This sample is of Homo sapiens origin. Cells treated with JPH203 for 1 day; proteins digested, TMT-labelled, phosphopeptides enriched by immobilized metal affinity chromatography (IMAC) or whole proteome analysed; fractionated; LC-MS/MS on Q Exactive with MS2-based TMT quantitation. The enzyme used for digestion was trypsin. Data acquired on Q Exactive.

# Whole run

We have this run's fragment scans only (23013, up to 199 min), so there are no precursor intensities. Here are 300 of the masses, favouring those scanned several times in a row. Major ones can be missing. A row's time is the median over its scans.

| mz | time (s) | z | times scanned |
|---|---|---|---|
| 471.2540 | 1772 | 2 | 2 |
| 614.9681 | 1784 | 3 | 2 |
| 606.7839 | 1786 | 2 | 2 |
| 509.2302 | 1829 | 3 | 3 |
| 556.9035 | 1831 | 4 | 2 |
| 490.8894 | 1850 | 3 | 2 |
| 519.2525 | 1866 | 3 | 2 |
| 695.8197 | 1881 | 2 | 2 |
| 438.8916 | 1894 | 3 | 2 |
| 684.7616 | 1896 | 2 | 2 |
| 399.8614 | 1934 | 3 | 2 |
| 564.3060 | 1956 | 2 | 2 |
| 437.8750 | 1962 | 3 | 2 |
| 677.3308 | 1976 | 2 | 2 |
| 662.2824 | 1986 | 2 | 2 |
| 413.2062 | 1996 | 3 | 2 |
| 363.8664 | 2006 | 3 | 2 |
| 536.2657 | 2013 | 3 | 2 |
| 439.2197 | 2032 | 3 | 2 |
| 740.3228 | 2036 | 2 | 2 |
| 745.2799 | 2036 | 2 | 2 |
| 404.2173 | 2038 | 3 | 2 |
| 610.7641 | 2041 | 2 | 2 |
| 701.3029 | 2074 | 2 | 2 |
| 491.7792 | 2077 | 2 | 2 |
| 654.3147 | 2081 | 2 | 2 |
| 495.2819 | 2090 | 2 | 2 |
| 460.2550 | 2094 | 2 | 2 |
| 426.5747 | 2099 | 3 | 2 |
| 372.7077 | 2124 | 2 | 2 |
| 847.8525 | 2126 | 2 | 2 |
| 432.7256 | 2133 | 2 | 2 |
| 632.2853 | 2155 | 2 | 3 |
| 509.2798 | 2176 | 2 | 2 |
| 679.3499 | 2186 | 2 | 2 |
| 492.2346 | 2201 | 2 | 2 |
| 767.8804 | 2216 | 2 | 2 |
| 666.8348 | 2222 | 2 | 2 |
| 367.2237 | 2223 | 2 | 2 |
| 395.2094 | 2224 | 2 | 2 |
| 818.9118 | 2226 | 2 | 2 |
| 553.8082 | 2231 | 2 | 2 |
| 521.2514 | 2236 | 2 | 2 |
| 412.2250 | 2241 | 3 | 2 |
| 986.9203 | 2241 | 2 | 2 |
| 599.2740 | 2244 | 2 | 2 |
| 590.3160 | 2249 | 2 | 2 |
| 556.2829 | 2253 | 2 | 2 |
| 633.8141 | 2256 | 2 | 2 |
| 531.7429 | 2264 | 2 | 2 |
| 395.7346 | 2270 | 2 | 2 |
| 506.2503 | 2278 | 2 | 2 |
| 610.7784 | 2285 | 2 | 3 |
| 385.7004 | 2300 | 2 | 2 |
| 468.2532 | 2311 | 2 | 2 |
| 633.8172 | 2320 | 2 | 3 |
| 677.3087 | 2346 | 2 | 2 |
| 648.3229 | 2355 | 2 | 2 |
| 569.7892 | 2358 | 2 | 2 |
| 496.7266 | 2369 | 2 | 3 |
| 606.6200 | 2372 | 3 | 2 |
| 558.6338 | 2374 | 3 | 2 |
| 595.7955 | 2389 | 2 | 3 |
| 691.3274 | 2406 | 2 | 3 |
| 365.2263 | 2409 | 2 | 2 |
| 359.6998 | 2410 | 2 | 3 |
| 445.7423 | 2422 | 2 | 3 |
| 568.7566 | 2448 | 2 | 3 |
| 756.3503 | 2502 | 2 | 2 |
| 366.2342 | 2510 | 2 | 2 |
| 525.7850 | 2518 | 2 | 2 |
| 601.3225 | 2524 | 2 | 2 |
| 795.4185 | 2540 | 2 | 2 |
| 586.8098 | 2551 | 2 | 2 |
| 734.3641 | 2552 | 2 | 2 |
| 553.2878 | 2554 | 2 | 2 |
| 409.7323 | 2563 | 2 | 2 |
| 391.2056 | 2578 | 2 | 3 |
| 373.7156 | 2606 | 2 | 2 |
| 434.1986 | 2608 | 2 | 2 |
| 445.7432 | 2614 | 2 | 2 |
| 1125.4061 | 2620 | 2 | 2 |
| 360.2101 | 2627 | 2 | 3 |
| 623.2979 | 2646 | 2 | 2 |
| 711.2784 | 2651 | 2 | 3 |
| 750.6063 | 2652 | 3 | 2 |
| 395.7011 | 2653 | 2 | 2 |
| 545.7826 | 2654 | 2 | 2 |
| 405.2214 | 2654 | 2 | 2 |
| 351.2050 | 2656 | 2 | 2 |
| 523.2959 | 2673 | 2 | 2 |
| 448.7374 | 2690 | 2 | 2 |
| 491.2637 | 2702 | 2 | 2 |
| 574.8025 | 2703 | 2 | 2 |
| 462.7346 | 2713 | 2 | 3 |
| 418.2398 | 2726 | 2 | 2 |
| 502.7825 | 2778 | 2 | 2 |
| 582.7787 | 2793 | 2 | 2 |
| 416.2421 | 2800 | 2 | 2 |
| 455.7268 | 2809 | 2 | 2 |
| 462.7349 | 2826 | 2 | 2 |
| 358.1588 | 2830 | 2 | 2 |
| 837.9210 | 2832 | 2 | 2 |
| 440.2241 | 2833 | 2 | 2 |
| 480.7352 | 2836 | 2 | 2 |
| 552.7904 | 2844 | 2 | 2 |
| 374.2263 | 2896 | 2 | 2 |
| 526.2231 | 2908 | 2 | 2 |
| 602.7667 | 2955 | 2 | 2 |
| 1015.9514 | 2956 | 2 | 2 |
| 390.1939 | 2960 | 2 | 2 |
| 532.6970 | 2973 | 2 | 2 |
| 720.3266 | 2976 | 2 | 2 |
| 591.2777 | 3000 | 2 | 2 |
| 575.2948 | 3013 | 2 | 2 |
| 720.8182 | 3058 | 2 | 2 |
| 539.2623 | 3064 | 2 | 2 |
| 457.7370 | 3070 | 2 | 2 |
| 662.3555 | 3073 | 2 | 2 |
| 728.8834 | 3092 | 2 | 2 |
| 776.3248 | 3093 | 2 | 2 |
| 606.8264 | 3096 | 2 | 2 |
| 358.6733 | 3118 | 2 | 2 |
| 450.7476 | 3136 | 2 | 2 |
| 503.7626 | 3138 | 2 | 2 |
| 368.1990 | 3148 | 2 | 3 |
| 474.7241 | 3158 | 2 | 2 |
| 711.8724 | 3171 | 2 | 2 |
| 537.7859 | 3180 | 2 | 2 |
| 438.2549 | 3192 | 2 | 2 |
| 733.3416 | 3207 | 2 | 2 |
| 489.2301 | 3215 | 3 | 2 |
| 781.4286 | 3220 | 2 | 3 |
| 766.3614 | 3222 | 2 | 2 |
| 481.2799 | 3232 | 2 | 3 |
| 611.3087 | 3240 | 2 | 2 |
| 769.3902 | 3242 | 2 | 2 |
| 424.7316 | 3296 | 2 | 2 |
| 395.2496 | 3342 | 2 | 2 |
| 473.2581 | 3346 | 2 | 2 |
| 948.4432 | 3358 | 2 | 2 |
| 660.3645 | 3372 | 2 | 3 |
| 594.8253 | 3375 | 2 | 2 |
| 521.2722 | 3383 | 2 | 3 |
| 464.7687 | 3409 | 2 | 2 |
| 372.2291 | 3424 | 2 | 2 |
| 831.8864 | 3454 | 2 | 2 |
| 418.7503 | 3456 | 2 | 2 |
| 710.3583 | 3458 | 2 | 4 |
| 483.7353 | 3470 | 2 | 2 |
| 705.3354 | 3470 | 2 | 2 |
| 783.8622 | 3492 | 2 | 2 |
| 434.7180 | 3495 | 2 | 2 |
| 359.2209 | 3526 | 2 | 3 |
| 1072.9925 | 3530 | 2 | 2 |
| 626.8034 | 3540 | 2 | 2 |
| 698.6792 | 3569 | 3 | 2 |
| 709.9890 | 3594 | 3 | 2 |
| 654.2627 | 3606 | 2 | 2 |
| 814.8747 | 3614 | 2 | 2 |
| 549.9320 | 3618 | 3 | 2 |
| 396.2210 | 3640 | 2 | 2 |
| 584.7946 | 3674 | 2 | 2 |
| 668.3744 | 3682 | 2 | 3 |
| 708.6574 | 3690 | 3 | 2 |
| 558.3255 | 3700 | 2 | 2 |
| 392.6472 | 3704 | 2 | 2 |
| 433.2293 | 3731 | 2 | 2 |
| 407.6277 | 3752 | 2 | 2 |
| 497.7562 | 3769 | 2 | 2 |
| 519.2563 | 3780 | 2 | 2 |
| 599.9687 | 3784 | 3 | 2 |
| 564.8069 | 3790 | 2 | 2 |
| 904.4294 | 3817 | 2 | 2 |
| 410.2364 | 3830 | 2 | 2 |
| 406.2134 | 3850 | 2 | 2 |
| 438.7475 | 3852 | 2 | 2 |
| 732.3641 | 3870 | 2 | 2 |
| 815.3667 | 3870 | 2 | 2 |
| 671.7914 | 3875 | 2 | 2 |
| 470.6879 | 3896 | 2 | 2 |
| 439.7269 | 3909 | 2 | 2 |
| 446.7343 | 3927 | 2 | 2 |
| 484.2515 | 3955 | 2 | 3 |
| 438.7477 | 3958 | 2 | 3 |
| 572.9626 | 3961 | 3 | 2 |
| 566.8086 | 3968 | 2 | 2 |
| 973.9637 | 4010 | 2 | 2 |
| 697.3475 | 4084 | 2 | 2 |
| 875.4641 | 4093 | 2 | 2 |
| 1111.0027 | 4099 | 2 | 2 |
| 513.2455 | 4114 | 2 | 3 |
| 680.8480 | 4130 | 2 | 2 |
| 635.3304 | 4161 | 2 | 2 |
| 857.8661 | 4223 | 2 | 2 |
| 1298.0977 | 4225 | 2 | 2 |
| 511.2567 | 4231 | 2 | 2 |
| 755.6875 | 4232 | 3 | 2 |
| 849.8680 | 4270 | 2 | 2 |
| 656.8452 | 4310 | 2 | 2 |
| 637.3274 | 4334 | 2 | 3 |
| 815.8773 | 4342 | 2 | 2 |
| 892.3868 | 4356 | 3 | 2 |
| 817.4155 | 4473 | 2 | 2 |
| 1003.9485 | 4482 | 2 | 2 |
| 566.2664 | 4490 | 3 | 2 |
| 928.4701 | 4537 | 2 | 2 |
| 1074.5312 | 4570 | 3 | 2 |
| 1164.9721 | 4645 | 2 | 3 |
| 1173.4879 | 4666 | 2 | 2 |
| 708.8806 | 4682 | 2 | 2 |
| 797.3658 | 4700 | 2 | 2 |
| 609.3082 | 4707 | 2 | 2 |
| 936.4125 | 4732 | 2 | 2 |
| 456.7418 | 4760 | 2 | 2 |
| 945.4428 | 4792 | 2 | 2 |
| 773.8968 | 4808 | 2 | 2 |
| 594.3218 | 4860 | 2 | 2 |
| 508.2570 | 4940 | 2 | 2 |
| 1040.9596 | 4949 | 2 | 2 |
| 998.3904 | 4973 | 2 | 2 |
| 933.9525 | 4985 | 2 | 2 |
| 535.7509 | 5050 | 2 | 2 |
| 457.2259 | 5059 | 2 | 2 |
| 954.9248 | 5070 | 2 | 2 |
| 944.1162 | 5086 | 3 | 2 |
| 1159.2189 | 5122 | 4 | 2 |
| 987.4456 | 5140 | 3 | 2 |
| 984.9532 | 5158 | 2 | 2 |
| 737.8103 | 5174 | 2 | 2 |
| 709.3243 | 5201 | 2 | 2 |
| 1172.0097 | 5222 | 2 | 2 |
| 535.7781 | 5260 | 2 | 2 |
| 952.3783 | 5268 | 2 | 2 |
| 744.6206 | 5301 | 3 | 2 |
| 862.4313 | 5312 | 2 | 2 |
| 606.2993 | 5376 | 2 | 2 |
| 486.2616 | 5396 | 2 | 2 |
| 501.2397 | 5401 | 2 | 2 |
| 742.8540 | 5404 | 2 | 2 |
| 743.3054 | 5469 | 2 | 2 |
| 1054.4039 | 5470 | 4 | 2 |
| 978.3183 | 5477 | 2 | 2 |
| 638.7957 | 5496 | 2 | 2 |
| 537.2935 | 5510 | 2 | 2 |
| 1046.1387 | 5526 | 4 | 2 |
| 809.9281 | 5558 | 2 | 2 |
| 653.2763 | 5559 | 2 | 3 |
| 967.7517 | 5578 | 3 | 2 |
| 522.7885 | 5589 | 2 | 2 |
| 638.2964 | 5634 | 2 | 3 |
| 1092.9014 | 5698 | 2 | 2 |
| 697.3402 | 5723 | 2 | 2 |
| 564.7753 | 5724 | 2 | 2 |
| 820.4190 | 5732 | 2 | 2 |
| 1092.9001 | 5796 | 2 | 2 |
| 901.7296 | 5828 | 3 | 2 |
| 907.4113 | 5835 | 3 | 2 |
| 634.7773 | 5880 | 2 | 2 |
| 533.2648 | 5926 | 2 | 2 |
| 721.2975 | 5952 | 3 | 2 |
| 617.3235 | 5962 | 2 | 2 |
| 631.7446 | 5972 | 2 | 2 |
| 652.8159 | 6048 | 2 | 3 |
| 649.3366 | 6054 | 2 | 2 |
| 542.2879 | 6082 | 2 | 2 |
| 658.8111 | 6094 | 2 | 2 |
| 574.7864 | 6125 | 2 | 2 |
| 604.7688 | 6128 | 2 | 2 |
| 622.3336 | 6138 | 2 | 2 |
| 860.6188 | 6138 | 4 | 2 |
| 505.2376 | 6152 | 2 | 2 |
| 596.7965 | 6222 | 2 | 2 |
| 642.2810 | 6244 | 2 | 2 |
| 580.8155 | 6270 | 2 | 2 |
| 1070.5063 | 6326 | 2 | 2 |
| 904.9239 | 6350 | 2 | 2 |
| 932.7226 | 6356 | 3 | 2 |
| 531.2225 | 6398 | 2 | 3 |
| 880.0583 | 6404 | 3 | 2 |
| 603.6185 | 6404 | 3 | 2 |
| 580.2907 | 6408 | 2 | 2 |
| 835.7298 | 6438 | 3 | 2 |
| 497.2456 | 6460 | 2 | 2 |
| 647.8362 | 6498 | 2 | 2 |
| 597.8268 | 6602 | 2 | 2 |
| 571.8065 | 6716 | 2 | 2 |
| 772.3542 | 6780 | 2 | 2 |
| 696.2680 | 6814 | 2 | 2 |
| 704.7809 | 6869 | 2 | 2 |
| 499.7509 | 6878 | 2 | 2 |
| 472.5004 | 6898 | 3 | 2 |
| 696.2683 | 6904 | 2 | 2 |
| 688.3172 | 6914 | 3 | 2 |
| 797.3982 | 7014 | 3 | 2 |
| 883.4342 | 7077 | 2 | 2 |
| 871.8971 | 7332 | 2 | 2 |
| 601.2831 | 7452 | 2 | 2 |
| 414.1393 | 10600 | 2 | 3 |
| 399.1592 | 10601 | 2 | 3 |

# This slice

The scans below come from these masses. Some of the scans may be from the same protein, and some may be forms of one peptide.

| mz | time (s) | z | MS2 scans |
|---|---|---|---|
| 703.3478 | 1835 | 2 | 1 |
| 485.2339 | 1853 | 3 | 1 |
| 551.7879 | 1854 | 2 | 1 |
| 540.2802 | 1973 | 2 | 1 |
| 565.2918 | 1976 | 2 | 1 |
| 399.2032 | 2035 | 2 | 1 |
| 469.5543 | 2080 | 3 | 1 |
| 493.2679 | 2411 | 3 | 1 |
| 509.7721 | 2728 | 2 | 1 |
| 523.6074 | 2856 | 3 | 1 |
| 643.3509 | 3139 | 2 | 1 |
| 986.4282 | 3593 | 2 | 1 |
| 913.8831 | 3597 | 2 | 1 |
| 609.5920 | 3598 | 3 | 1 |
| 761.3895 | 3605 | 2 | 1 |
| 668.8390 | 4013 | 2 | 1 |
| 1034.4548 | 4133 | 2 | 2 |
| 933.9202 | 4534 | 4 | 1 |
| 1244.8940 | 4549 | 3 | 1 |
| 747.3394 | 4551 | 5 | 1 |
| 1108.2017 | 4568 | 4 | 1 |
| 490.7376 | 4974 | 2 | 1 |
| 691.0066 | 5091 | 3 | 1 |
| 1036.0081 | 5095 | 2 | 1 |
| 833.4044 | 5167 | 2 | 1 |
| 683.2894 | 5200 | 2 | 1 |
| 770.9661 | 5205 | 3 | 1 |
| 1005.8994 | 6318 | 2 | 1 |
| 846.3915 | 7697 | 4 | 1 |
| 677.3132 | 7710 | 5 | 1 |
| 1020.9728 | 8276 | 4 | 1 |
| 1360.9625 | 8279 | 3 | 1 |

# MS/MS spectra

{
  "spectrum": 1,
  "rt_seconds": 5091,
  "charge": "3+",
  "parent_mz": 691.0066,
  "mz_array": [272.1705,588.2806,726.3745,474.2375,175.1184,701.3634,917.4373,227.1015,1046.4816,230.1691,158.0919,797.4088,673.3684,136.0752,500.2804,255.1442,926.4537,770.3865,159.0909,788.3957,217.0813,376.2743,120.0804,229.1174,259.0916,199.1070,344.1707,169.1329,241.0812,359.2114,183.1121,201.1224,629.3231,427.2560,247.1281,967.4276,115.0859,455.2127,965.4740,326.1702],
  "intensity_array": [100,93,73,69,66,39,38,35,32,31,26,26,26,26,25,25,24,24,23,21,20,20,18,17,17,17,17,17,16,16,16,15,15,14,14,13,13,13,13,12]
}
Sequence: (tmt)-EN(deam)NISEEVEAPEVEPR - 95%
Protein: mRNA (2'-O-methyladenosine-N(6)-)-methyltransferase (PCIF1, Q9H4Z3)
Peak assignments: 158.0919 y1-NH3, 175.1184 y1, 183.1121 int IS-H2O, 199.1070 int PE-CO, 201.1224 int IS, 217.0813 int SE, 227.1015 int PE, 229.1174 int EV, 230.1691 whole tag, 241.0812 int EE-H2O, 255.1442 y2-NH3, 259.0916 int EE, 272.1705 y2, 326.1702 int PEV, 359.2114 b1, 455.2127 y8-NH3++, 474.2375 b2, 500.2804 y4, 588.2806 b3, 629.3231 y5, 673.3684 a4, 701.3634 b4, 726.3745 y6, 770.3865 b5-H2O, 788.3957 b5, 797.4088 y7, 917.4373 b6, 926.4537 y8, 1046.4816 b7

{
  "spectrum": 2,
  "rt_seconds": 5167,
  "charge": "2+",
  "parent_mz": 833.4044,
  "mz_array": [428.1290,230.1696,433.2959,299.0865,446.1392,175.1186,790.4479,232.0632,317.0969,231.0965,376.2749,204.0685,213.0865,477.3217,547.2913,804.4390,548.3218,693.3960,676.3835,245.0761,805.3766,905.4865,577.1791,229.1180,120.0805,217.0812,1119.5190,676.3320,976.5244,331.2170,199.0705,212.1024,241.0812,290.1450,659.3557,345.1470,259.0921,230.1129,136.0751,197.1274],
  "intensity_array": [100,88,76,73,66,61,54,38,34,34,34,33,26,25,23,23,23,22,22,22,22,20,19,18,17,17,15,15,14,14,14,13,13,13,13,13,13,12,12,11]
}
Sequence: (tmt)-TTDEELSELEDR - 90%
Protein: Melanophilin (MLPH, Q9BV36)
Peak assignments: 175.1186 y1, 230.1696 whole tag, 290.1450 y2, 331.2170 b1, 547.2913 b3, 676.3320 b4, 805.3766 b5, 1119.5190 y9

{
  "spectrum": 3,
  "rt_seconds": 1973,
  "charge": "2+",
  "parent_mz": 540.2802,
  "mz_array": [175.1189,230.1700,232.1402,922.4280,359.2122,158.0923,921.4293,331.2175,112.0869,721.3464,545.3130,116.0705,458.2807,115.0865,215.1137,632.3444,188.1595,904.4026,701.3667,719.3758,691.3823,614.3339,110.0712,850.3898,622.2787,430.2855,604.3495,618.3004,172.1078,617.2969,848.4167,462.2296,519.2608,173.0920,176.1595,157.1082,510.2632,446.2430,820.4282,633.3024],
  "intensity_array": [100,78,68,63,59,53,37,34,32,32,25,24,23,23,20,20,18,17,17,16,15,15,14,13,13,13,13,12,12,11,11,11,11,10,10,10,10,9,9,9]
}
Sequence: (tmt)-EVSSSEGR - 99%
Protein: Ras-related protein Rap-2a (RAP2A, P10114)
Peak assignments: 112.0869 imm. R-NH3, 157.1082 y1-H2O, 158.0923 y1-NH3, 175.1189 y1, 215.1137 y2-NH3, 230.1700 whole tag, 232.1402 y2, 331.2175 a1, 359.2122 b1, 430.2855 a2, 458.2807 b2, 545.3130 b3, 604.3495 a4, 614.3339 b4-H2O, 622.2787 y6, 632.3444 b4, 691.3823 a5, 701.3667 b5-H2O, 719.3758 b5, 721.3464 y7, 820.4282 a6, 848.4167 b6

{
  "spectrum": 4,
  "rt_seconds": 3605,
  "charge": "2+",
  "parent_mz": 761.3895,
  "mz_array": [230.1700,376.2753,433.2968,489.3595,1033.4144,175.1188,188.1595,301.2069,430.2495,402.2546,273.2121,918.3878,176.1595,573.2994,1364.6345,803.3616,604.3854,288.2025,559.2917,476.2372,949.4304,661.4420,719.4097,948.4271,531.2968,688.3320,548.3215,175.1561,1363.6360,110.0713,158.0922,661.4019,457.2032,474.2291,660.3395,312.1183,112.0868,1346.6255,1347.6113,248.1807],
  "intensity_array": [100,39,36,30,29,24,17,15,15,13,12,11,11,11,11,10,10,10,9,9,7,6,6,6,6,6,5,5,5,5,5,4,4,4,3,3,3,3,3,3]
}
Sequence: (tmt)-AEEEDDDIK(tmt) - 50%; or (tmt)-AEEEDDDLK(tmt) - 50%
The I/L forms fit the peaks equally well.
Protein: Charged multivesicular body protein 4c (CHMP4C, Q96CF2) (or a close relative)
Peak assignments for the first candidate: 230.1700 whole tag, 273.2121 a1, 301.2069 b1, 376.2753 y1, 402.2546 a2, 430.2495 b2, 489.3595 y2, 531.2968 a3, 559.2917 b3, 604.3854 y3, 660.3395 a4, 688.3320 b4, 719.4097 y4, 803.3616 b5, 918.3878 b6, 1033.4144 b7

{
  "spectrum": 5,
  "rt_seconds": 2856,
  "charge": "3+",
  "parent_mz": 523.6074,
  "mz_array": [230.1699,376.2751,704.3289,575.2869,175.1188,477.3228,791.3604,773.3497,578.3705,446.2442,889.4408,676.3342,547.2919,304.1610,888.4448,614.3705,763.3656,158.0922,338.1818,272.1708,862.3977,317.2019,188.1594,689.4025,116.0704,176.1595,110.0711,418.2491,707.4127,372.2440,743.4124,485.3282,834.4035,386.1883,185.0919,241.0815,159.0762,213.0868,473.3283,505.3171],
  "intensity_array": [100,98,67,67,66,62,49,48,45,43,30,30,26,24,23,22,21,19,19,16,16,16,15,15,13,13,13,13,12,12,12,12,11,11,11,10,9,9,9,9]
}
Sequence: (tmt)-SEEESAETTK(tmt) - 99%
Protein: ATP-dependent RNA helicase DDX18 (DDX18, Q9NVP1)
Peak assignments: 159.0762 int SA, 230.1699 whole tag, 317.2019 b1, 376.2751 y1, 418.2491 a2, 446.2442 b2, 477.3228 y2, 547.2919 a3, 575.2869 b3, 578.3705 y3, 676.3342 a4, 689.4025 y4-H2O, 704.3289 b4, 707.4127 y4, 763.3656 a5, 773.3497 b5-H2O, 791.3604 b5, 834.4035 a6, 862.3977 b6

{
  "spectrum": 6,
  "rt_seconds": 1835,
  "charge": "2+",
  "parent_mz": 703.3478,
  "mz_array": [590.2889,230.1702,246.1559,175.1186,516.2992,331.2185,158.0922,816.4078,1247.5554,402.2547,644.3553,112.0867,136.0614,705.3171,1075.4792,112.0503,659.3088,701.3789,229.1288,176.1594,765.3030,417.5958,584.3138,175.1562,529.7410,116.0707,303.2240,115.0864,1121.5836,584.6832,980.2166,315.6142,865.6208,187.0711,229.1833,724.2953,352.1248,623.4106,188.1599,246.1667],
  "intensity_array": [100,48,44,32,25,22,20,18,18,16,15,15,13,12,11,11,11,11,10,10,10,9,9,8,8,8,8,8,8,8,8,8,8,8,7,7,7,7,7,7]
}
Sequence: (tmt)-TANQGN(deam)GTGEAR - 99%
Protein: E3 ubiquitin-protein ligase HECTD3 (HECTD3, Q5T447)
Peak assignments: 112.0867 imm. R-NH3, 158.0922 y1-NH3, 175.1186 y1, 187.0711 int GE, 229.1288 y2-NH3, 230.1702 whole tag, 246.1559 y2, 303.2240 a1, 331.2185 b1, 402.2547 b2, 516.2992 b3, 590.2889 y6, 644.3553 b4, 701.3789 b5, 705.3171 y7, 816.4078 b6, 1075.4792 y11

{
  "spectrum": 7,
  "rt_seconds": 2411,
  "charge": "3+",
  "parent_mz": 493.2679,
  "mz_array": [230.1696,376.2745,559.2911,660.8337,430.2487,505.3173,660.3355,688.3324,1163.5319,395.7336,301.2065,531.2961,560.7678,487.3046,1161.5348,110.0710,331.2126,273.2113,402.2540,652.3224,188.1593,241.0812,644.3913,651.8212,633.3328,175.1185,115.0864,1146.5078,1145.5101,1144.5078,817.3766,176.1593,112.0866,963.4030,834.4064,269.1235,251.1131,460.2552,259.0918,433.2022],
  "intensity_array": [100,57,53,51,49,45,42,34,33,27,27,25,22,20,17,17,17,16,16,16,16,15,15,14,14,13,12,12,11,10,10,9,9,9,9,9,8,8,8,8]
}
Sequence: (tmt)-AEEEEREK(tmt) - 99%
Protein: Nuclear speckle splicing regulatory protein 1 (NSRP1, Q9H0G5)
Peak assignments: 112.0866 imm. R-NH3, 230.1696 whole tag, 241.0812 int EE-H2O, 259.0918 int EE, 273.2113 a1, 301.2065 b1, 331.2126 y3++, 376.2745 y1, 395.7336 y4++, 402.2540 a2, 430.2487 b2, 460.2552 y5++, 487.3046 y2-H2O, 505.3173 y2, 531.2961 a3, 559.2911 b3, 644.3913 y3-NH3, 660.3355 a4, 688.3324 b4, 817.3766 b5

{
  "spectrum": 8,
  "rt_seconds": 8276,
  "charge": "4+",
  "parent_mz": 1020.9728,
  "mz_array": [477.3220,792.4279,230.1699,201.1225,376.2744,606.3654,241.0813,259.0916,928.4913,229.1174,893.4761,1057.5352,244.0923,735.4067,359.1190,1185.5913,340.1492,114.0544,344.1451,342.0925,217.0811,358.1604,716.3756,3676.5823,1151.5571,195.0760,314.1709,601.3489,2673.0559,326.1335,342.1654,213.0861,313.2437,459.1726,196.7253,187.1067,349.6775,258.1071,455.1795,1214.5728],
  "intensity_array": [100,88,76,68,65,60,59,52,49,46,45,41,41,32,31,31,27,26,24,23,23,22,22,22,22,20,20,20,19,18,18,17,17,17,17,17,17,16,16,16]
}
Sequence: (ac)-ADIDNK(tmt)EQSELDQDLDDVEEVEEEETGEETK(tmt) - 90%
Protein: Nucleosome assembly protein 1-like 1 (NAP1L1, P55209)
Peak assignments: 114.0544 b1, 201.1225 int DI-CO, 217.0811 int SE, 229.1174 int DI, 230.1699 whole tag, 241.0813 int EE-H2O, 244.0923 int DQ, 258.1071 int EQ, 259.0916 int EE, 314.1709 a3, 340.1492 int ELD-H2O, 342.1654 b3, 344.1451 int DID, 358.1604 int ELD, 359.1190 int DQD, 376.2744 y1, 459.1726 int DLDD, 477.3220 y2, 601.3489 int NK(tmt)E, 606.3654 y3, 716.3756 int DNK(tmt)E, 735.4067 y4, 792.4279 y5, 893.4761 y6, 928.4913 b6, 1057.5352 b7, 1151.5571 y8, 1185.5913 b8

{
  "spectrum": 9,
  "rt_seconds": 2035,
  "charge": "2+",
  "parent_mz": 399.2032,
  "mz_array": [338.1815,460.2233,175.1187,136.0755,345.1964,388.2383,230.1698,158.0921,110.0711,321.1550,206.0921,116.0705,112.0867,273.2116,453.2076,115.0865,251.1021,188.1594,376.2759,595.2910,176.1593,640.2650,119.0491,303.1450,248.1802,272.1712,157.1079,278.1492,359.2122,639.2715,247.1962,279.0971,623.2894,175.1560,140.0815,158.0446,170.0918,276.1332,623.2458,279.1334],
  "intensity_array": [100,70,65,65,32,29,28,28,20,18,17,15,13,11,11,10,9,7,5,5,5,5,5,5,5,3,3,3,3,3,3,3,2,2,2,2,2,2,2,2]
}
Sequence: unknown

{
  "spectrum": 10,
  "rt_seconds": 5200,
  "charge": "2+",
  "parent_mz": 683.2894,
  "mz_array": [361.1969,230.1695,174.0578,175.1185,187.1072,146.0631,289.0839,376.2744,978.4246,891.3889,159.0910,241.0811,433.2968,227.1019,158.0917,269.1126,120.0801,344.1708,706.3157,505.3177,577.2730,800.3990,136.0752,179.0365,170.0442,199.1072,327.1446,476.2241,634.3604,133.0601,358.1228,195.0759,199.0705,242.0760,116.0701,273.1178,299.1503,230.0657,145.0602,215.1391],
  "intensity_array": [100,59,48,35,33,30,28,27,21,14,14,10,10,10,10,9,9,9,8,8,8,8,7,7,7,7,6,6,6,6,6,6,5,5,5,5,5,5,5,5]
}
Sequence: (ac)-MDVSGQETDWR - 99%
Protein: Mediator of RNA polymerase II transcription subunit 15 (MED15, Q96RN5)
Peak assignments: 145.0602 int SG, 146.0631 a1, 158.0917 y1-NH3, 159.0910 imm. W, 174.0578 b1, 175.1185 y1, 187.1072 int VS, 273.1178 int SGQ, 289.0839 b2, 344.1708 y2-NH3, 361.1969 y2, 476.2241 y3, 577.2730 y4, 706.3157 y5, 891.3889 y7, 978.4246 y8

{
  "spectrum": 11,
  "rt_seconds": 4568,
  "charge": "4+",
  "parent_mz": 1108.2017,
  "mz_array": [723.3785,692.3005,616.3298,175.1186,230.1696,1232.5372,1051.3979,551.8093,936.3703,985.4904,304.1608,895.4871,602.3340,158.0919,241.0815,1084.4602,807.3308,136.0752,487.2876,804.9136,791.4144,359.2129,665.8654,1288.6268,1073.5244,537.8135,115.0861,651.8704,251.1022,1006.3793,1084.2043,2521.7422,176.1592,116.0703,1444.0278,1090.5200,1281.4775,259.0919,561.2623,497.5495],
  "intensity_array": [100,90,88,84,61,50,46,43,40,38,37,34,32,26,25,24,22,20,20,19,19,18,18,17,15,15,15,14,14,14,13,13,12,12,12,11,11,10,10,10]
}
Sequence: (tmt)-EK(tmt)QEEEVDYES(ph)EEEEEREGEENDDEDMQEER - 85%
Protein: DNA-directed RNA polymerase I subunit RPA1 (POLR1A, O95602)
Peak assignments: 136.0752 imm. Y, 158.0919 y1-NH3, 175.1186 y1, 230.1696 whole tag, 241.0815 int EE-H2O, 259.0919 int EE, 304.1608 y2, 359.2129 b1, 487.2876 b4++, 551.8093 b5++, 561.2623 y4, 616.3298 b6++, 665.8654 b7++, 692.3005 y5, 723.3785 b8++, 804.9136 b9++, 807.3308 y6, 936.3703 y7, 1051.3979 y8, 1444.0278 y23-H3PO4++

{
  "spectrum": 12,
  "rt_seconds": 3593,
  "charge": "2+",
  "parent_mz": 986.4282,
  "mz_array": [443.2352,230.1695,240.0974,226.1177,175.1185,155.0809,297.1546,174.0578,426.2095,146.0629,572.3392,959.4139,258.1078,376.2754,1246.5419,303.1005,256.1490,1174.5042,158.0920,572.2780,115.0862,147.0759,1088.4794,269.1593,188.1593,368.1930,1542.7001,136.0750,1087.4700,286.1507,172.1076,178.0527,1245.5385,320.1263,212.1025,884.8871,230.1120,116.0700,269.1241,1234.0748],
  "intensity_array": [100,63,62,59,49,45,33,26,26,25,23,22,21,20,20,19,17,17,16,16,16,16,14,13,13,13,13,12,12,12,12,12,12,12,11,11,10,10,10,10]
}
Sequence: (ac)-MEQPGAAASGAGGGSEEPGGGR - 90%
Protein: Protein diaphanous homolog 2 (DIAPH2, O60879)
Peak assignments: 146.0629 a1, 158.0920 y1-NH3, 174.0578 b1, 175.1185 y1, 212.1025 int PGG, 226.1177 int PGA, 230.1120 int AAS, 269.1241 int PGGG, 297.1546 int PGAA, 303.1005 b2, 368.1930 int PGAAA, 426.2095 y5-NH3, 443.2352 y5, 572.2780 y6, 959.4139 y11, 1087.4700 y13, 1088.4794 y13 M+1, 1174.5042 y14, 1245.5385 y15

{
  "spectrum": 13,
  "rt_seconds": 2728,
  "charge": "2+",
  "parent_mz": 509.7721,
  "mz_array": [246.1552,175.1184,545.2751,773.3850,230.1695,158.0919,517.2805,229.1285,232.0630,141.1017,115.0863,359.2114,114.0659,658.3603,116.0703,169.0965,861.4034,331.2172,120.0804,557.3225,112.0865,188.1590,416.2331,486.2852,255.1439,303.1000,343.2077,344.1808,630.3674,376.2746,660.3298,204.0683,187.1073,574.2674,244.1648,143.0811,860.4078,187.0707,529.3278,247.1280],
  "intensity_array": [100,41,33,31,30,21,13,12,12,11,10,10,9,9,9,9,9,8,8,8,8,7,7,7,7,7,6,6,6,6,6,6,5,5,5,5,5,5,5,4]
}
Sequence: (tmt)-EGELDAR - 99%
Protein: Sororin (CDCA5, Q96FF9)
Peak assignments: 112.0865 imm. R-NH3, 158.0919 y1-NH3, 175.1184 y1, 187.0707 int GE, 229.1285 y2-NH3, 230.1695 whole tag, 246.1552 y2, 331.2172 a1, 359.2114 b1, 416.2331 b2, 517.2805 a3, 545.2751 b3, 630.3674 a4, 658.3603 b4, 660.3298 y6, 773.3850 b5

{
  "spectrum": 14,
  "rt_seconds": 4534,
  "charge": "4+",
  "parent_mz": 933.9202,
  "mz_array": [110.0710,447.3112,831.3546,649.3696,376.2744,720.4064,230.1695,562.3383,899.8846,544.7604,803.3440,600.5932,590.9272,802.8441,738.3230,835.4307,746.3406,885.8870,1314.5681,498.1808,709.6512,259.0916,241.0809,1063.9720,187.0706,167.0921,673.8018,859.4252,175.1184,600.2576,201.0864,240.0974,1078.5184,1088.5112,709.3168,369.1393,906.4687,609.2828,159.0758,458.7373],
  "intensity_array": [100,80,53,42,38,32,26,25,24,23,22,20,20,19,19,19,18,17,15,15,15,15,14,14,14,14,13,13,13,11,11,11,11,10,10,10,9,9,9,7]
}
Sequence: (tmt)-SRGEQEGDEEEEGHIVDAEAEEGDADASDAK(tmt) - 99%
Protein: DNA-directed RNA polymerase I subunit RPA1 (POLR1A, O95602)
Peak assignments: 110.0710 imm. H, 159.0758 int AS, 187.0706 int GE, 201.0864 int AE, 230.1695 whole tag, 241.0809 int EE-H2O, 259.0916 int EE, 376.2744 y1, 447.3112 y2, 458.7373 b6++, 544.7604 b8++, 562.3383 y3, 600.2576 b14+++, 600.5932 b14+++ M+1, 609.2828 b9++, 649.3696 y4, 673.8018 b10++, 709.3168 b17+++, 709.6512 b17+++ M+1, 720.4064 y5, 738.3230 b11++, 802.8441 b12++, 803.3440 b12++ M+1, 831.3546 b13++, 835.4307 y6, 899.8846 b14++, 906.4687 y7, 1078.5184 y9, 1088.5112 b8, 1314.5681 y23-NH3++

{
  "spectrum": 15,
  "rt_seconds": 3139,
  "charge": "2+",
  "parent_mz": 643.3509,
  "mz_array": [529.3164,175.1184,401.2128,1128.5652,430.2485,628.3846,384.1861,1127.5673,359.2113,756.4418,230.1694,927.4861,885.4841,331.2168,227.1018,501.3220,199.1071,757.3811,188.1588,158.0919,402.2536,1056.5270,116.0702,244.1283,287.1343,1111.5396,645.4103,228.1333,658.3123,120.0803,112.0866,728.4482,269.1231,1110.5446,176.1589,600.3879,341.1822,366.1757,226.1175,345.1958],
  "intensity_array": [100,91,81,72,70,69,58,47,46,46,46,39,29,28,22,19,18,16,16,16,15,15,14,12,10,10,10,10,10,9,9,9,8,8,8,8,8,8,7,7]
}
Sequence: (tmt)-EAVVQEPER - 99%
Protein: Probable ATP-dependent RNA helicase DDX27 (DDX27, Q96GQ7)
Peak assignments: 112.0866 imm. R-NH3, 158.0919 y1-NH3, 175.1184 y1, 199.1071 int EP-CO, 227.1018 int EP, 228.1333 int VQ, 230.1694 whole tag, 287.1343 y2-NH3, 331.2168 a1, 359.2113 b1, 384.1861 y3-NH3, 401.2128 y3, 402.2536 a2, 430.2485 b2, 501.3220 a3, 529.3164 b3, 600.3879 a4, 628.3846 b4, 658.3123 y5, 728.4482 a5, 756.4418 b5, 757.3811 y6, 885.4841 b6, 927.4861 y8

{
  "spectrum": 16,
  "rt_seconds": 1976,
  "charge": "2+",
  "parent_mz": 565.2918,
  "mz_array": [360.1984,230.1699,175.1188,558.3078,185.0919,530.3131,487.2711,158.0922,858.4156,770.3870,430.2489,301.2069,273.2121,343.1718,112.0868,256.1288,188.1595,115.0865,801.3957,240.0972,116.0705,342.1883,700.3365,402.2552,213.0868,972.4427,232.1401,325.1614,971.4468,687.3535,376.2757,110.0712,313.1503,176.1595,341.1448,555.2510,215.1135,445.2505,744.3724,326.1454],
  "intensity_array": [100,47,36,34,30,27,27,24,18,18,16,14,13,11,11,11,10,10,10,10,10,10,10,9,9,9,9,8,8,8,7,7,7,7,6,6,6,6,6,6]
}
Sequence: (tmt)-AEGAPN(deam)QGR - 99%
Protein: Ribosome-binding protein 1 (RRBP1, Q9P2E9)
Peak assignments: 112.0868 imm. R-NH3, 158.0922 y1-NH3, 175.1188 y1, 185.0919 int PN(deam)-CO, 213.0868 int PN(deam), 215.1135 y2-NH3, 230.1699 whole tag, 232.1401 y2, 273.2121 a1, 301.2069 b1, 341.1448 int PN(deam)Q, 342.1883 y3-H2O, 343.1718 y3-NH3, 360.1984 y3, 402.2552 a2, 430.2489 b2, 487.2711 b3, 530.3131 a4, 555.2510 y5-NH3, 558.3078 b4, 700.3365 y7, 770.3870 b6

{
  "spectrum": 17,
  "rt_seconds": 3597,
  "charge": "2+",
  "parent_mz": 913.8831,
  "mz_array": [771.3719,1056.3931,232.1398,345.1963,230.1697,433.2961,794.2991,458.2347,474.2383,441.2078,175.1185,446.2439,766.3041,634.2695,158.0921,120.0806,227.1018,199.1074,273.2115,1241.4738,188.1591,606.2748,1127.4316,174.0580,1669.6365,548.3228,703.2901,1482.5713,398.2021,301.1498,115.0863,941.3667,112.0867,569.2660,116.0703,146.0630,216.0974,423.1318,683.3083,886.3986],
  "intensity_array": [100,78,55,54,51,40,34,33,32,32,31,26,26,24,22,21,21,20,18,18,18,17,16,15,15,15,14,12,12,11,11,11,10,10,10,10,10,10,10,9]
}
Sequence: (tmt)-DEC(cam)C(cam)FDANQPEGR - 99%
Protein: Disintegrin and metalloproteinase domain-containing protein 10 (ADAM10, O14672)
Peak assignments: 112.0867 imm. R-NH3, 120.0806 imm. F, 158.0921 y1-NH3, 175.1185 y1, 199.1074 int PE-CO, 227.1018 int PE, 230.1697 whole tag, 232.1398 y2, 345.1963 b1, 423.1318 int C(cam)FD, 441.2078 y4-NH3, 446.2439 a2, 458.2347 y4, 474.2383 b2, 569.2660 y5-NH3, 606.2748 a3, 634.2695 b3, 683.3083 y6-NH3, 766.3041 a4, 771.3719 y7, 794.2991 b4, 886.3986 y8, 941.3667 b5, 1056.3931 b6, 1127.4316 b7, 1241.4738 b8, 1482.5713 y12

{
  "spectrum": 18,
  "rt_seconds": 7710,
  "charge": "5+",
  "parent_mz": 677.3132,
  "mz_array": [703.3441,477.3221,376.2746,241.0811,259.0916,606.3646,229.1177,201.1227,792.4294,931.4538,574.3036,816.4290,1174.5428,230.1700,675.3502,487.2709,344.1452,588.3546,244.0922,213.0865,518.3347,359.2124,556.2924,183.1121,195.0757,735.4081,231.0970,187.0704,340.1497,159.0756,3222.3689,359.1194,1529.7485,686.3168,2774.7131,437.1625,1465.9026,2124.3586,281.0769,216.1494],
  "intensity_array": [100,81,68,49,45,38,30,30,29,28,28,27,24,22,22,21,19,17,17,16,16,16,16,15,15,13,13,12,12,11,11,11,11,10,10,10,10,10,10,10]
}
Against scan 8, the neutral mass is about 698.33 Da lighter. Shared peaks include scan 8's y1, y2, y3, y4 and y5. Shifted by that mass: scan 8's b7 to 359.2124 (b1 here), b8 to 487.2709 (b2 here).
Sequence: (tmt)-EQSELDQDLDDVEEVEEEETGEETK(tmt) - 99%
Protein: Nucleosome assembly protein 1-like 1 (NAP1L1, P55209)
Peak assignments: 159.0756 int TG, 187.0704 int GE, 201.1227 int LD-CO, 213.0865 int ET-H2O, 229.1177 int LD, 230.1700 whole tag, 231.0970 int ET, 241.0811 int EE-H2O, 244.0922 int DQ, 259.0916 int EE, 344.1452 int DLD, 359.1194 int DQD, 359.2124 b1, 376.2746 y1, 477.3221 y2, 487.2709 b2, 556.2924 b3-H2O, 574.3036 b3, 588.3546 y3-H2O, 606.3646 y3, 675.3502 a4, 686.3168 b4-NH3, 703.3441 b4, 735.4081 y4, 792.4294 y5, 816.4290 b5, 931.4538 b6, 1174.5428 b8

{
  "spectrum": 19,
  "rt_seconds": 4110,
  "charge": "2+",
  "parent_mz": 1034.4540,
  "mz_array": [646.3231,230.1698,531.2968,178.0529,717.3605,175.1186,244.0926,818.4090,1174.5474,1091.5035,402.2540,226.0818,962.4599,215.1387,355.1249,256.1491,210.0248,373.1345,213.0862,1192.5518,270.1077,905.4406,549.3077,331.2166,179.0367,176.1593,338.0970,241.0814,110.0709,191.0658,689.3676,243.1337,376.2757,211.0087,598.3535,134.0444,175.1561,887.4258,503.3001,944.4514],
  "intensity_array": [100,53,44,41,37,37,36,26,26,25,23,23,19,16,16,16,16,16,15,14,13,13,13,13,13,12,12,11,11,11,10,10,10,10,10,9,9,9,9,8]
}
Sequence: (tmt)-TAEN(deam)ATSGETLEENEAGD - 99%
Protein: Proliferation-associated protein 2G4 (PA2G4, Q9UQ80)
Peak assignments: 134.0444 y1, 191.0658 y2, 215.1387 int TL, 230.1698 whole tag, 243.1337 int LE, 244.0926 y3-H2O, 331.2166 b1, 373.1345 y4-H2O, 402.2540 b2, 503.3001 a3, 531.2968 b3, 646.3231 b4, 689.3676 a5, 717.3605 b5, 818.4090 b6, 887.4258 b7-H2O, 905.4406 b7, 944.4514 b8-H2O, 962.4599 b8, 1091.5035 b9, 1174.5474 b10-H2O, 1192.5518 b10

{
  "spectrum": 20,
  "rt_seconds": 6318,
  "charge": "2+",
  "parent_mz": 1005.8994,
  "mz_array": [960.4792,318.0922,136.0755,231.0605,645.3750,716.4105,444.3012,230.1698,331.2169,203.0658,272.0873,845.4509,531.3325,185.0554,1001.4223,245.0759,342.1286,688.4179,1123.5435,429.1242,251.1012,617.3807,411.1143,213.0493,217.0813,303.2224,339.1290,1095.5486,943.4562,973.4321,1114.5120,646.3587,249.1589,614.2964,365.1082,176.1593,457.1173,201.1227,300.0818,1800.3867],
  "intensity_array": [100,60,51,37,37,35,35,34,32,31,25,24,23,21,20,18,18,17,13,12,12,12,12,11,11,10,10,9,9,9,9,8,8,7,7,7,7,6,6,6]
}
Sequence: (tmt)-TLSNAEDYLDDEDS(ph)D - 99%
Protein: Osteoclast-stimulating factor 1 (OSTF1, Q92882)
Peak assignments: 136.0755 imm. Y, 201.1227 int LS, 203.0658 y2-H3PO4, 217.0813 int ED-CO, 230.1698 whole tag, 231.0605 int DD, 245.0759 int ED, 303.2224 a1, 318.0922 y3-H3PO4, 331.2169 b1, 444.3012 b2, 531.3325 b3, 617.3807 a4, 645.3750 b4, 688.4179 a5, 716.4105 b5, 845.4509 b6, 943.4562 b7-NH3, 960.4792 b7, 1095.5486 a8, 1123.5435 b8

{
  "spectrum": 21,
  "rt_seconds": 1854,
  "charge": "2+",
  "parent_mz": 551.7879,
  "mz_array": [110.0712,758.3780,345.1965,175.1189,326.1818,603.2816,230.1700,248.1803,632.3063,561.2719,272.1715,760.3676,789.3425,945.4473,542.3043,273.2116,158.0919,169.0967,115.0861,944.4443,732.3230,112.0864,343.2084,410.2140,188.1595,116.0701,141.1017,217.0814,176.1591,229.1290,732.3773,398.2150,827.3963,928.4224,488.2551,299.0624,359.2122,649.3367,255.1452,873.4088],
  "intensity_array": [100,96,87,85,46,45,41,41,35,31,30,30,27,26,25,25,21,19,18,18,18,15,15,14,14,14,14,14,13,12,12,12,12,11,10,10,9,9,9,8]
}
Sequence: (tmt)-N(deam)SEAQPAR - 98%
Protein: Sterol regulatory element-binding protein cleavage-activating protein (SCAP, Q12770)
Peak assignments: 112.0864 imm. R-NH3, 141.1017 int PA-CO, 158.0919 y1-NH3, 169.0967 int PA, 175.1189 y1, 217.0814 int SE, 229.1290 y2-NH3, 230.1700 whole tag, 326.1818 y3-NH3, 343.2084 y3, 345.1965 b1, 542.3043 y5, 561.2719 b3, 632.3063 b4, 732.3773 a5, 758.3780 y7, 760.3676 b5

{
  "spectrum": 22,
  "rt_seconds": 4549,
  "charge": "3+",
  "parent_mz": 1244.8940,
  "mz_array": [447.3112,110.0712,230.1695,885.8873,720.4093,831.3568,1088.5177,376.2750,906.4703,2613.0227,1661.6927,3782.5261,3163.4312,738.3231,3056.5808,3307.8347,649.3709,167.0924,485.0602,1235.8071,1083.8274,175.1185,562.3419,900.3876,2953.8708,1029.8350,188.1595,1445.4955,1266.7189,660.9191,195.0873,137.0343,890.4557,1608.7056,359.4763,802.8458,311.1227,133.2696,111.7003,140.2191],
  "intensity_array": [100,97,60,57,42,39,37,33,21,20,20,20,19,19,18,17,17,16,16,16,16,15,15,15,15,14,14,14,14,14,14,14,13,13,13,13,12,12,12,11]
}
Same neutral mass as scan 14, at another charge and at about the same time. The peaks in common include scan 14's b12++, b13++, y1, y2, y3, y4, y5 and y7.
Sequence: (tmt)-SRGEQEGDEEEEGHIVDAEAEEGDADASDAK(tmt) - 90%
Protein: DNA-directed RNA polymerase I subunit RPA1 (POLR1A, O95602)
Peak assignments: 110.0712 imm. H, 167.0924 int GH-CO, 195.0873 int GH, 230.1695 whole tag, 376.2750 y1, 447.3112 y2, 562.3419 y3, 649.3709 y4, 720.4093 y5, 738.3231 b11++, 802.8458 b12++, 831.3568 b13++, 906.4703 y7, 1088.5177 b8, 1661.6927 b13

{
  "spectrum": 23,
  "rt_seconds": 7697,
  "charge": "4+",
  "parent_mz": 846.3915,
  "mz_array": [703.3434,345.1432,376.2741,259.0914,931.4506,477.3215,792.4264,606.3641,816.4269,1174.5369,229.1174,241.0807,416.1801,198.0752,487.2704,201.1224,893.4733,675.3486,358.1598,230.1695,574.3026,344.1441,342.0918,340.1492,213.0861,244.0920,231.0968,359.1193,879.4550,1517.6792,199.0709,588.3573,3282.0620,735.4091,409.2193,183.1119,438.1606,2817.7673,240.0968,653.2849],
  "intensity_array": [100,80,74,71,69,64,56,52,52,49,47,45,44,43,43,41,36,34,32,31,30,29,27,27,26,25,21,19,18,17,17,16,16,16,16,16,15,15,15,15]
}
Same neutral mass as scan 18, in a different charge state and at about the same time. The peaks in common include scan 18's b5, b6, b8, y1, y2, y3, y4 and y5.
Sequence: (tmt)-EQSELDQDLDDVEEVEEEETGEETK(tmt) - 99%
Protein: Nucleosome assembly protein 1-like 1 (NAP1L1, P55209)
Peak assignments: 201.1224 int LD-CO, 213.0861 int ET-H2O, 229.1174 int LD, 230.1695 whole tag, 231.0968 int ET, 241.0807 int EE-H2O, 244.0920 int DQ, 259.0914 int EE, 340.1492 int ELD-H2O, 344.1441 int DLD, 358.1598 int ELD, 359.1193 int DQD, 376.2741 y1, 477.3215 y2, 487.2704 b2, 574.3026 b3, 588.3573 y3-H2O, 606.3641 y3, 675.3486 a4, 703.3434 b4, 735.4091 y4, 792.4264 y5, 816.4269 b5, 893.4733 y6, 931.4506 b6, 1174.5369 b8, 1517.6792 b11

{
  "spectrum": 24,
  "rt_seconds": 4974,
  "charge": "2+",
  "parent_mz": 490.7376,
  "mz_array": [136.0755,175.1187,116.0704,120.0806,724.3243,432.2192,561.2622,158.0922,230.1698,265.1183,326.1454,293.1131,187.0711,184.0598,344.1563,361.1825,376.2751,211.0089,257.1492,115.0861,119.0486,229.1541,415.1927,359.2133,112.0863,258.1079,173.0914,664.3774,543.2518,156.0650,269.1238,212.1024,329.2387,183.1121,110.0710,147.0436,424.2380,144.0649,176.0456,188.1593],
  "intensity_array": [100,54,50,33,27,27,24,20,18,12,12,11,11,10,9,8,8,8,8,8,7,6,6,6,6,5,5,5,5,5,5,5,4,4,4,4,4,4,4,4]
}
Sequence: unknown

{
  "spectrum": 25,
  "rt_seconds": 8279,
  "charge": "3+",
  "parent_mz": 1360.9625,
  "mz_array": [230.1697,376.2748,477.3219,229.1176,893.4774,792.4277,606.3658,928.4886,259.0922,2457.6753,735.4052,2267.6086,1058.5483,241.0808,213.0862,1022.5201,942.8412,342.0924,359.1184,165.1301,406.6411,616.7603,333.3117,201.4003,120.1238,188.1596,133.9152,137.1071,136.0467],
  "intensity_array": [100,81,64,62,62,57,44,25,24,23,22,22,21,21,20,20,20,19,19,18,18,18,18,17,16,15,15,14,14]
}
The same neutral mass as scan 8, in a different charge state and at about the same time. Recurring here: scan 8's b6, y1, y2, y3, y4, y5 and y6.
Sequence: (ac)-ADIDNK(tmt)EQSELDQDLDDVEEVEEEETGEETK(tmt) - 90%
Protein: Nucleosome assembly protein 1-like 1 (NAP1L1, P55209)
Peak assignments: 229.1176 int DI, 230.1697 whole tag, 241.0808 int EE-H2O, 259.0922 int EE, 359.1184 int DQD, 376.2748 y1, 477.3219 y2, 606.3658 y3, 735.4052 y4, 792.4277 y5, 893.4774 y6, 928.4886 b6, 1022.5201 y7

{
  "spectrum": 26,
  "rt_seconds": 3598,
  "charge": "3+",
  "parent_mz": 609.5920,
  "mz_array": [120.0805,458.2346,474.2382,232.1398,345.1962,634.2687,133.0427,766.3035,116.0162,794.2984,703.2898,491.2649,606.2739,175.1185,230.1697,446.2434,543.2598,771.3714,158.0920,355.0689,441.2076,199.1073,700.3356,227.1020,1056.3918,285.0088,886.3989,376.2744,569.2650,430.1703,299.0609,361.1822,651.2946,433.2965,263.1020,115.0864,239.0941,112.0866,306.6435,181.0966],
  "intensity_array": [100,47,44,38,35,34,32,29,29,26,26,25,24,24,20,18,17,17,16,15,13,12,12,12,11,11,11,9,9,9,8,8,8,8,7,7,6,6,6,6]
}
Same neutral mass as scan 17, in a different charge state and at about the same time. The peaks in common include scan 17's b3, b4, b6, y1, y2, y4, y7 and y8.
Sequence: (tmt)-DEC(cam)C(cam)FDANQPEGR - 99%
Protein: Disintegrin and metalloproteinase domain-containing protein 10 (ADAM10, O14672)
Peak assignments: 112.0866 imm. R-NH3, 120.0805 imm. F, 133.0427 imm. C(cam), 158.0920 y1-NH3, 175.1185 y1, 181.0966 y3++, 199.1073 int PE-CO, 227.1020 int PE, 230.1697 whole tag, 232.1398 y2, 263.1020 int FD, 345.1962 b1, 361.1822 y3, 441.2076 y4-NH3, 446.2434 a2, 458.2346 y4, 474.2382 b2, 569.2650 y5-NH3, 606.2739 a3, 634.2687 b3, 700.3356 y6, 766.3035 a4, 771.3714 y7, 794.2984 b4, 886.3989 y8, 1056.3918 b6

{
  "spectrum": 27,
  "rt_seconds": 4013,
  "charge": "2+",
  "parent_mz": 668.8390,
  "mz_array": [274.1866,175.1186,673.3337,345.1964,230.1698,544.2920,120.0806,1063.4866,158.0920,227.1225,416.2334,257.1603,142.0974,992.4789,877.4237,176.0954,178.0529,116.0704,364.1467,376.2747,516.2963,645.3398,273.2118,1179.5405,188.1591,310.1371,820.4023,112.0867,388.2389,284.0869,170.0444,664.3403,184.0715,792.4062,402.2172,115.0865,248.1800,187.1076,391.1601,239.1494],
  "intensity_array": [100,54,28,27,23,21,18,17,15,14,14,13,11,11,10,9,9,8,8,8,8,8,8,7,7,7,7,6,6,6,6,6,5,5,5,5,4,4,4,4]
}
Sequence: (tmt)-DAQEFGADVR - 99%
Protein: Bromodomain-containing protein 4 (BRD4, O60885)
Peak assignments: 112.0867 imm. R-NH3, 120.0806 imm. F, 158.0920 y1-NH3, 175.1186 y1, 230.1698 whole tag, 257.1603 y2-NH3, 274.1866 y2, 345.1964 b1, 388.2389 a2, 391.1601 int FGAD, 416.2334 b2, 516.2963 a3, 544.2920 b3, 645.3398 a4, 664.3403 y6, 673.3337 b4, 792.4062 a5, 820.4023 b5, 877.4237 b6, 992.4789 y9, 1063.4866 b8

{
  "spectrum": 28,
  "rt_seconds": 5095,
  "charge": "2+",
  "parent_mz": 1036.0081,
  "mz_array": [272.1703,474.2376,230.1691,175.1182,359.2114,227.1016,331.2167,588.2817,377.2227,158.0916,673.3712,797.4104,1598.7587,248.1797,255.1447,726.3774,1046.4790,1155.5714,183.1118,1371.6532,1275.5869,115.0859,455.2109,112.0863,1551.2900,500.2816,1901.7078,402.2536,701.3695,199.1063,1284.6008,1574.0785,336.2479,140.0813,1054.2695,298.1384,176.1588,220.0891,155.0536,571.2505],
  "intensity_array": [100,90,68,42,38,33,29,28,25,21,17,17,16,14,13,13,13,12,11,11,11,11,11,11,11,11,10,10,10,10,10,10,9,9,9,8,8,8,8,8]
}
The same neutral mass as scan 1, in a different charge state and at about the same time. Shared peaks include scan 1's b3, b4, b7, y1, y2, y4, y6 and y7.
Sequence: (tmt)-EN(deam)NISEEVEAPEVEPR - 95%
Protein: mRNA (2'-O-methyladenosine-N(6)-)-methyltransferase (PCIF1, Q9H4Z3)
Peak assignments: 112.0863 imm. R-NH3, 158.0916 y1-NH3, 175.1182 y1, 199.1063 int PE-CO, 227.1016 int PE, 230.1691 whole tag, 255.1447 y2-NH3, 272.1703 y2, 298.1384 int EAP, 331.2167 a1, 359.2114 b1, 455.2109 int PEVE, 474.2376 b2, 500.2816 y4, 571.2505 b3-NH3, 588.2817 b3, 673.3712 a4, 701.3695 b4, 726.3774 y6, 797.4104 y7, 1046.4790 b7

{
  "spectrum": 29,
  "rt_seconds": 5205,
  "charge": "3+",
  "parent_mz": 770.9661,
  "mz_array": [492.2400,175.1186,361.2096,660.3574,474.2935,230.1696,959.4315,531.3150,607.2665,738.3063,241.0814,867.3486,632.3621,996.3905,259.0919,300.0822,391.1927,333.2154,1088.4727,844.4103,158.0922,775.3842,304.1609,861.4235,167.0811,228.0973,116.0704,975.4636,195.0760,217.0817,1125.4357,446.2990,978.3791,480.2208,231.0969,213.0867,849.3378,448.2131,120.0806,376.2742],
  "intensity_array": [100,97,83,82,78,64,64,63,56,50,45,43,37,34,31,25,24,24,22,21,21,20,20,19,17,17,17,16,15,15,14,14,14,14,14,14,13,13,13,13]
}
Sequence: (tmt)-MLGEDS(ph)DEEEEMDTSER - 99%
Protein: Kanadaptin (SLC4A1AP, Q9BWU0)
Peak assignments: 158.0922 y1-NH3, 175.1186 y1, 217.0817 int DT, 230.1696 whole tag, 231.0969 int EE-CO, 241.0814 int EE-H2O, 259.0919 int EE, 304.1609 y2, 333.2154 a1, 361.2096 b1, 391.1927 y3, 446.2990 a2, 474.2935 b2, 492.2400 y4, 531.3150 b3, 607.2665 y5, 632.3621 a4, 660.3574 b4, 738.3063 y6, 775.3842 b5, 844.4103 b6-H3PO4, 849.3378 y7-H2O, 867.3486 y7, 959.4315 b7-H3PO4, 978.3791 y8-H2O, 996.3905 y8, 1088.4727 b8-H3PO4, 1125.4357 y9

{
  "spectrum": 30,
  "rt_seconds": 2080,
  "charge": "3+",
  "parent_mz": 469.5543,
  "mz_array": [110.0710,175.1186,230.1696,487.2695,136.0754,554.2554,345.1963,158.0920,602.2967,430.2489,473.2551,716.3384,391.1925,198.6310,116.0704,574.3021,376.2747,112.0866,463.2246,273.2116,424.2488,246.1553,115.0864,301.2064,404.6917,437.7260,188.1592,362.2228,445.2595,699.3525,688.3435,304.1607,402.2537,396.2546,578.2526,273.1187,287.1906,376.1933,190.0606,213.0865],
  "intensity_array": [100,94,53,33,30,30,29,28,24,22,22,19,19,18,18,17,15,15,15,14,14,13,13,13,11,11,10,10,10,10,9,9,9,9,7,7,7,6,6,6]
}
Sequence: (tmt)-DQENHYTDR - 99%
Protein: Nuclear speckle splicing regulatory protein 1 (NSRP1, Q9H0G5)
Peak assignments: 110.0710 imm. H, 112.0866 imm. R-NH3, 136.0754 imm. Y, 158.0920 y1-NH3, 175.1186 y1, 230.1696 whole tag, 273.1187 y2-NH3, 345.1963 b1, 391.1925 y3, 445.2595 a2, 473.2551 b2, 554.2554 y4, 574.3021 a3, 602.2967 b3, 688.3435 a4, 716.3384 b4

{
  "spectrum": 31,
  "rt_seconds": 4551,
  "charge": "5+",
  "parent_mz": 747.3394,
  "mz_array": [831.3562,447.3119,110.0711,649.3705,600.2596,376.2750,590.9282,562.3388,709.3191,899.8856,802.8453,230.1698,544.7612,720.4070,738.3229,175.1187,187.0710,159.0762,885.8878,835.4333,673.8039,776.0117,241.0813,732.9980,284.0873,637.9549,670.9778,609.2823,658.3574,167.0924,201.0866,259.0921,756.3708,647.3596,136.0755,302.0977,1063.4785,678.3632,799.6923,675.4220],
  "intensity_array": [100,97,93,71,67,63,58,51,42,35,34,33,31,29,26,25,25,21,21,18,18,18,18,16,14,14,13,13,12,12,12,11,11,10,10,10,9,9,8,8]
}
The same neutral mass as scan 22, in a different charge state and at about the same time. Recurring here: scan 22's b11++, b12++, b13++, y1, y2, y3, y4 and y5.
Sequence: (tmt)-SRGEQEGDEEEEGHIVDAEAEEGDADASDAK(tmt) - 99%
Protein: DNA-directed RNA polymerase I subunit RPA1 (POLR1A, O95602)
Peak assignments: 110.0711 imm. H, 159.0762 int AS, 187.0710 int GE, 201.0866 int AE, 230.1698 whole tag, 241.0813 int EE-H2O, 259.0921 int EE, 284.0873 int EGD-H2O, 302.0977 int EGD, 376.2750 y1, 447.3119 y2, 544.7612 b8++, 562.3388 y3, 600.2596 b14+++, 609.2823 b9++, 637.9549 b15+++, 649.3705 y4, 670.9778 b16+++, 673.8039 b10++, 709.3191 b17+++, 720.4070 y5, 732.9980 b18+++, 738.3229 b11++, 776.0117 b19+++, 799.6923 b20+++, 802.8453 b12++, 831.3562 b13++, 835.4333 y6, 899.8856 b14++, 1063.4785 b17++

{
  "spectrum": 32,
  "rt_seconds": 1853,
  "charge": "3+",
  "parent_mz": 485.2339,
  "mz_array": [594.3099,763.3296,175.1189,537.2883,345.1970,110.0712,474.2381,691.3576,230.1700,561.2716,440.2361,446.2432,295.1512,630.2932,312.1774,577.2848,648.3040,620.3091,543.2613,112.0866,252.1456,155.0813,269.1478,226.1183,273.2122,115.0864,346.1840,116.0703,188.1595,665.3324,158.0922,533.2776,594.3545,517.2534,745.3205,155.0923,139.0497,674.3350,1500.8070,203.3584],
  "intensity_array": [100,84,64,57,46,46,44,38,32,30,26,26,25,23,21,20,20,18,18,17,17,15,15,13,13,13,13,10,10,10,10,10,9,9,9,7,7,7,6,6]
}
Sequence: (tmt)-DESSDPGPQHR - 99%
Protein: Transmembrane prolyl 4-hydroxylase (P4HTM, Q9NXG6)
Peak assignments: 110.0712 imm. H, 112.0866 imm. R-NH3, 155.0813 int PG, 158.0922 y1-NH3, 175.1189 y1, 226.1183 int PQ, 230.1700 whole tag, 269.1478 y4++, 295.1512 y2-NH3, 312.1774 y2, 345.1970 b1, 346.1840 y6++, 440.2361 y3, 446.2432 a2, 474.2381 b2, 517.2534 int PGPQH, 533.2776 a3, 537.2883 y4, 543.2613 b3-H2O, 561.2716 b3, 577.2848 y5-NH3, 594.3099 y5, 620.3091 a4, 630.2932 b4-H2O, 648.3040 b4, 674.3350 y6-NH3, 691.3576 y6, 745.3205 b5-H2O, 763.3296 b5

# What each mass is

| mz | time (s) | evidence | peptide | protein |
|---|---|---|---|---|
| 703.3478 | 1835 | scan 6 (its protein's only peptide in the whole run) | (tmt)-TANQGN(deam)GTGEAR | HECTD3 (rests on one peptide) |
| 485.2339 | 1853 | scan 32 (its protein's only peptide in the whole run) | (tmt)-DESSDPGPQHR | P4HTM (rests on one peptide) |
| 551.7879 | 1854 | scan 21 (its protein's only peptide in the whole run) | (tmt)-N(deam)SEAQPAR | SCAP (rests on one peptide) |
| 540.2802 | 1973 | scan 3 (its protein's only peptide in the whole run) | (tmt)-EVSSSEGR | RAP2A (rests on one peptide) |
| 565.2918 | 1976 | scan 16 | (tmt)-AEGAPN(deam)QGR | RRBP1 |
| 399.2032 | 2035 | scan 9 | not assigned | - |
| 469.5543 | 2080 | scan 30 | (tmt)-DQENHYTDR | NSRP1 |
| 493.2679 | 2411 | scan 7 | (tmt)-AEEEEREK(tmt) | NSRP1 |
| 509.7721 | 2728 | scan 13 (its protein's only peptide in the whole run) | (tmt)-EGELDAR | CDCA5 (rests on one peptide) |
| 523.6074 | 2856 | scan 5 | (tmt)-SEEESAETTK(tmt) | DDX18 |
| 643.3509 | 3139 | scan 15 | (tmt)-EAVVQEPER | DDX27 |
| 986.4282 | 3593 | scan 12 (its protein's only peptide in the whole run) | (ac)-MEQPGAAASGAGGGSEEPGGGR | DIAPH2 (rests on one peptide) |
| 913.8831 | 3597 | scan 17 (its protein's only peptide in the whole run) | (tmt)-DEC(cam)C(cam)FDANQPEGR | ADAM10 (rests on one peptide) |
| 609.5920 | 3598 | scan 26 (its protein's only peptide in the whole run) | (tmt)-DEC(cam)C(cam)FDANQPEGR | ADAM10 (rests on one peptide) |
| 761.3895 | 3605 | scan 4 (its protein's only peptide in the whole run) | (tmt)-AEEEDDDIK(tmt) (I or L uncertain) | CHMP4C (or a close relative) (rests on one peptide) |
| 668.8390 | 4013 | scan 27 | (tmt)-DAQEFGADVR | BRD4 |
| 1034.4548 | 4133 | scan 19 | (tmt)-TAEN(deam)ATSGETLEENEAGD | PA2G4 |
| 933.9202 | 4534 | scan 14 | (tmt)-SRGEQEGDEEEEGHIVDAEAEEGDADASDAK(tmt) | POLR1A |
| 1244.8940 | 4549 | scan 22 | (tmt)-SRGEQEGDEEEEGHIVDAEAEEGDADASDAK(tmt) | POLR1A |
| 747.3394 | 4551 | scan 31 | (tmt)-SRGEQEGDEEEEGHIVDAEAEEGDADASDAK(tmt) | POLR1A |
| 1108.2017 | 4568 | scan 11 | (tmt)-EK(tmt)QEEEVDYES(ph)EEEEEREGEENDDEDMQEER | POLR1A |
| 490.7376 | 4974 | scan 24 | not assigned | - |
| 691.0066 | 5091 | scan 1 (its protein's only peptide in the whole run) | (tmt)-EN(deam)NISEEVEAPEVEPR | PCIF1 (rests on one peptide) |
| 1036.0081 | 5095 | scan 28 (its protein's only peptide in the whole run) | (tmt)-EN(deam)NISEEVEAPEVEPR | PCIF1 (rests on one peptide) |
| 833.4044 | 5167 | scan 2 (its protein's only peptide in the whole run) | (tmt)-TTDEELSELEDR | MLPH (rests on one peptide) |
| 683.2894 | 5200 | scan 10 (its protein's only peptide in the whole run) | (ac)-MDVSGQETDWR | MED15 (rests on one peptide) |
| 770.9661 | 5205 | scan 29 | (tmt)-MLGEDS(ph)DEEEEMDTSER | SLC4A1AP |
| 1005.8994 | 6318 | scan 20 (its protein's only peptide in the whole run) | (tmt)-TLSNAEDYLDDEDS(ph)D | OSTF1 (rests on one peptide) |
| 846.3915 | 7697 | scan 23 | (tmt)-EQSELDQDLDDVEEVEEEETGEETK(tmt) | NAP1L1 |
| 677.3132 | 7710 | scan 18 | (tmt)-EQSELDQDLDDVEEVEEEETGEETK(tmt) | NAP1L1 |
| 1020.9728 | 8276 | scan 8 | (ac)-ADIDNK(tmt)EQSELDQDLDDVEEVEEEETGEETK(tmt) | NAP1L1 |
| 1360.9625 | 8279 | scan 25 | (ac)-ADIDNK(tmt)EQSELDQDLDDVEEVEEEETGEETK(tmt) | NAP1L1 |

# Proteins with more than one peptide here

- Scans 7 and 30: 2 peptides of Nuclear speckle splicing regulatory protein 1 (NSRP1, Q9H0G5). These scans cover residues 156-163 and 327-335 of its 558 residues.
- Scans 8, 18, 23 and 25: 2 peptides of Nucleosome assembly protein 1-like 1 (NAP1L1, P55209). These scans cover residues 2-32 of its 391 residues.
- Scans 11, 14, 22 and 31: 2 peptides of DNA-directed RNA polymerase I subunit RPA1 (POLR1A, O95602). These scans cover residues 1386-1416 and 1419-1449 of its 1720 residues.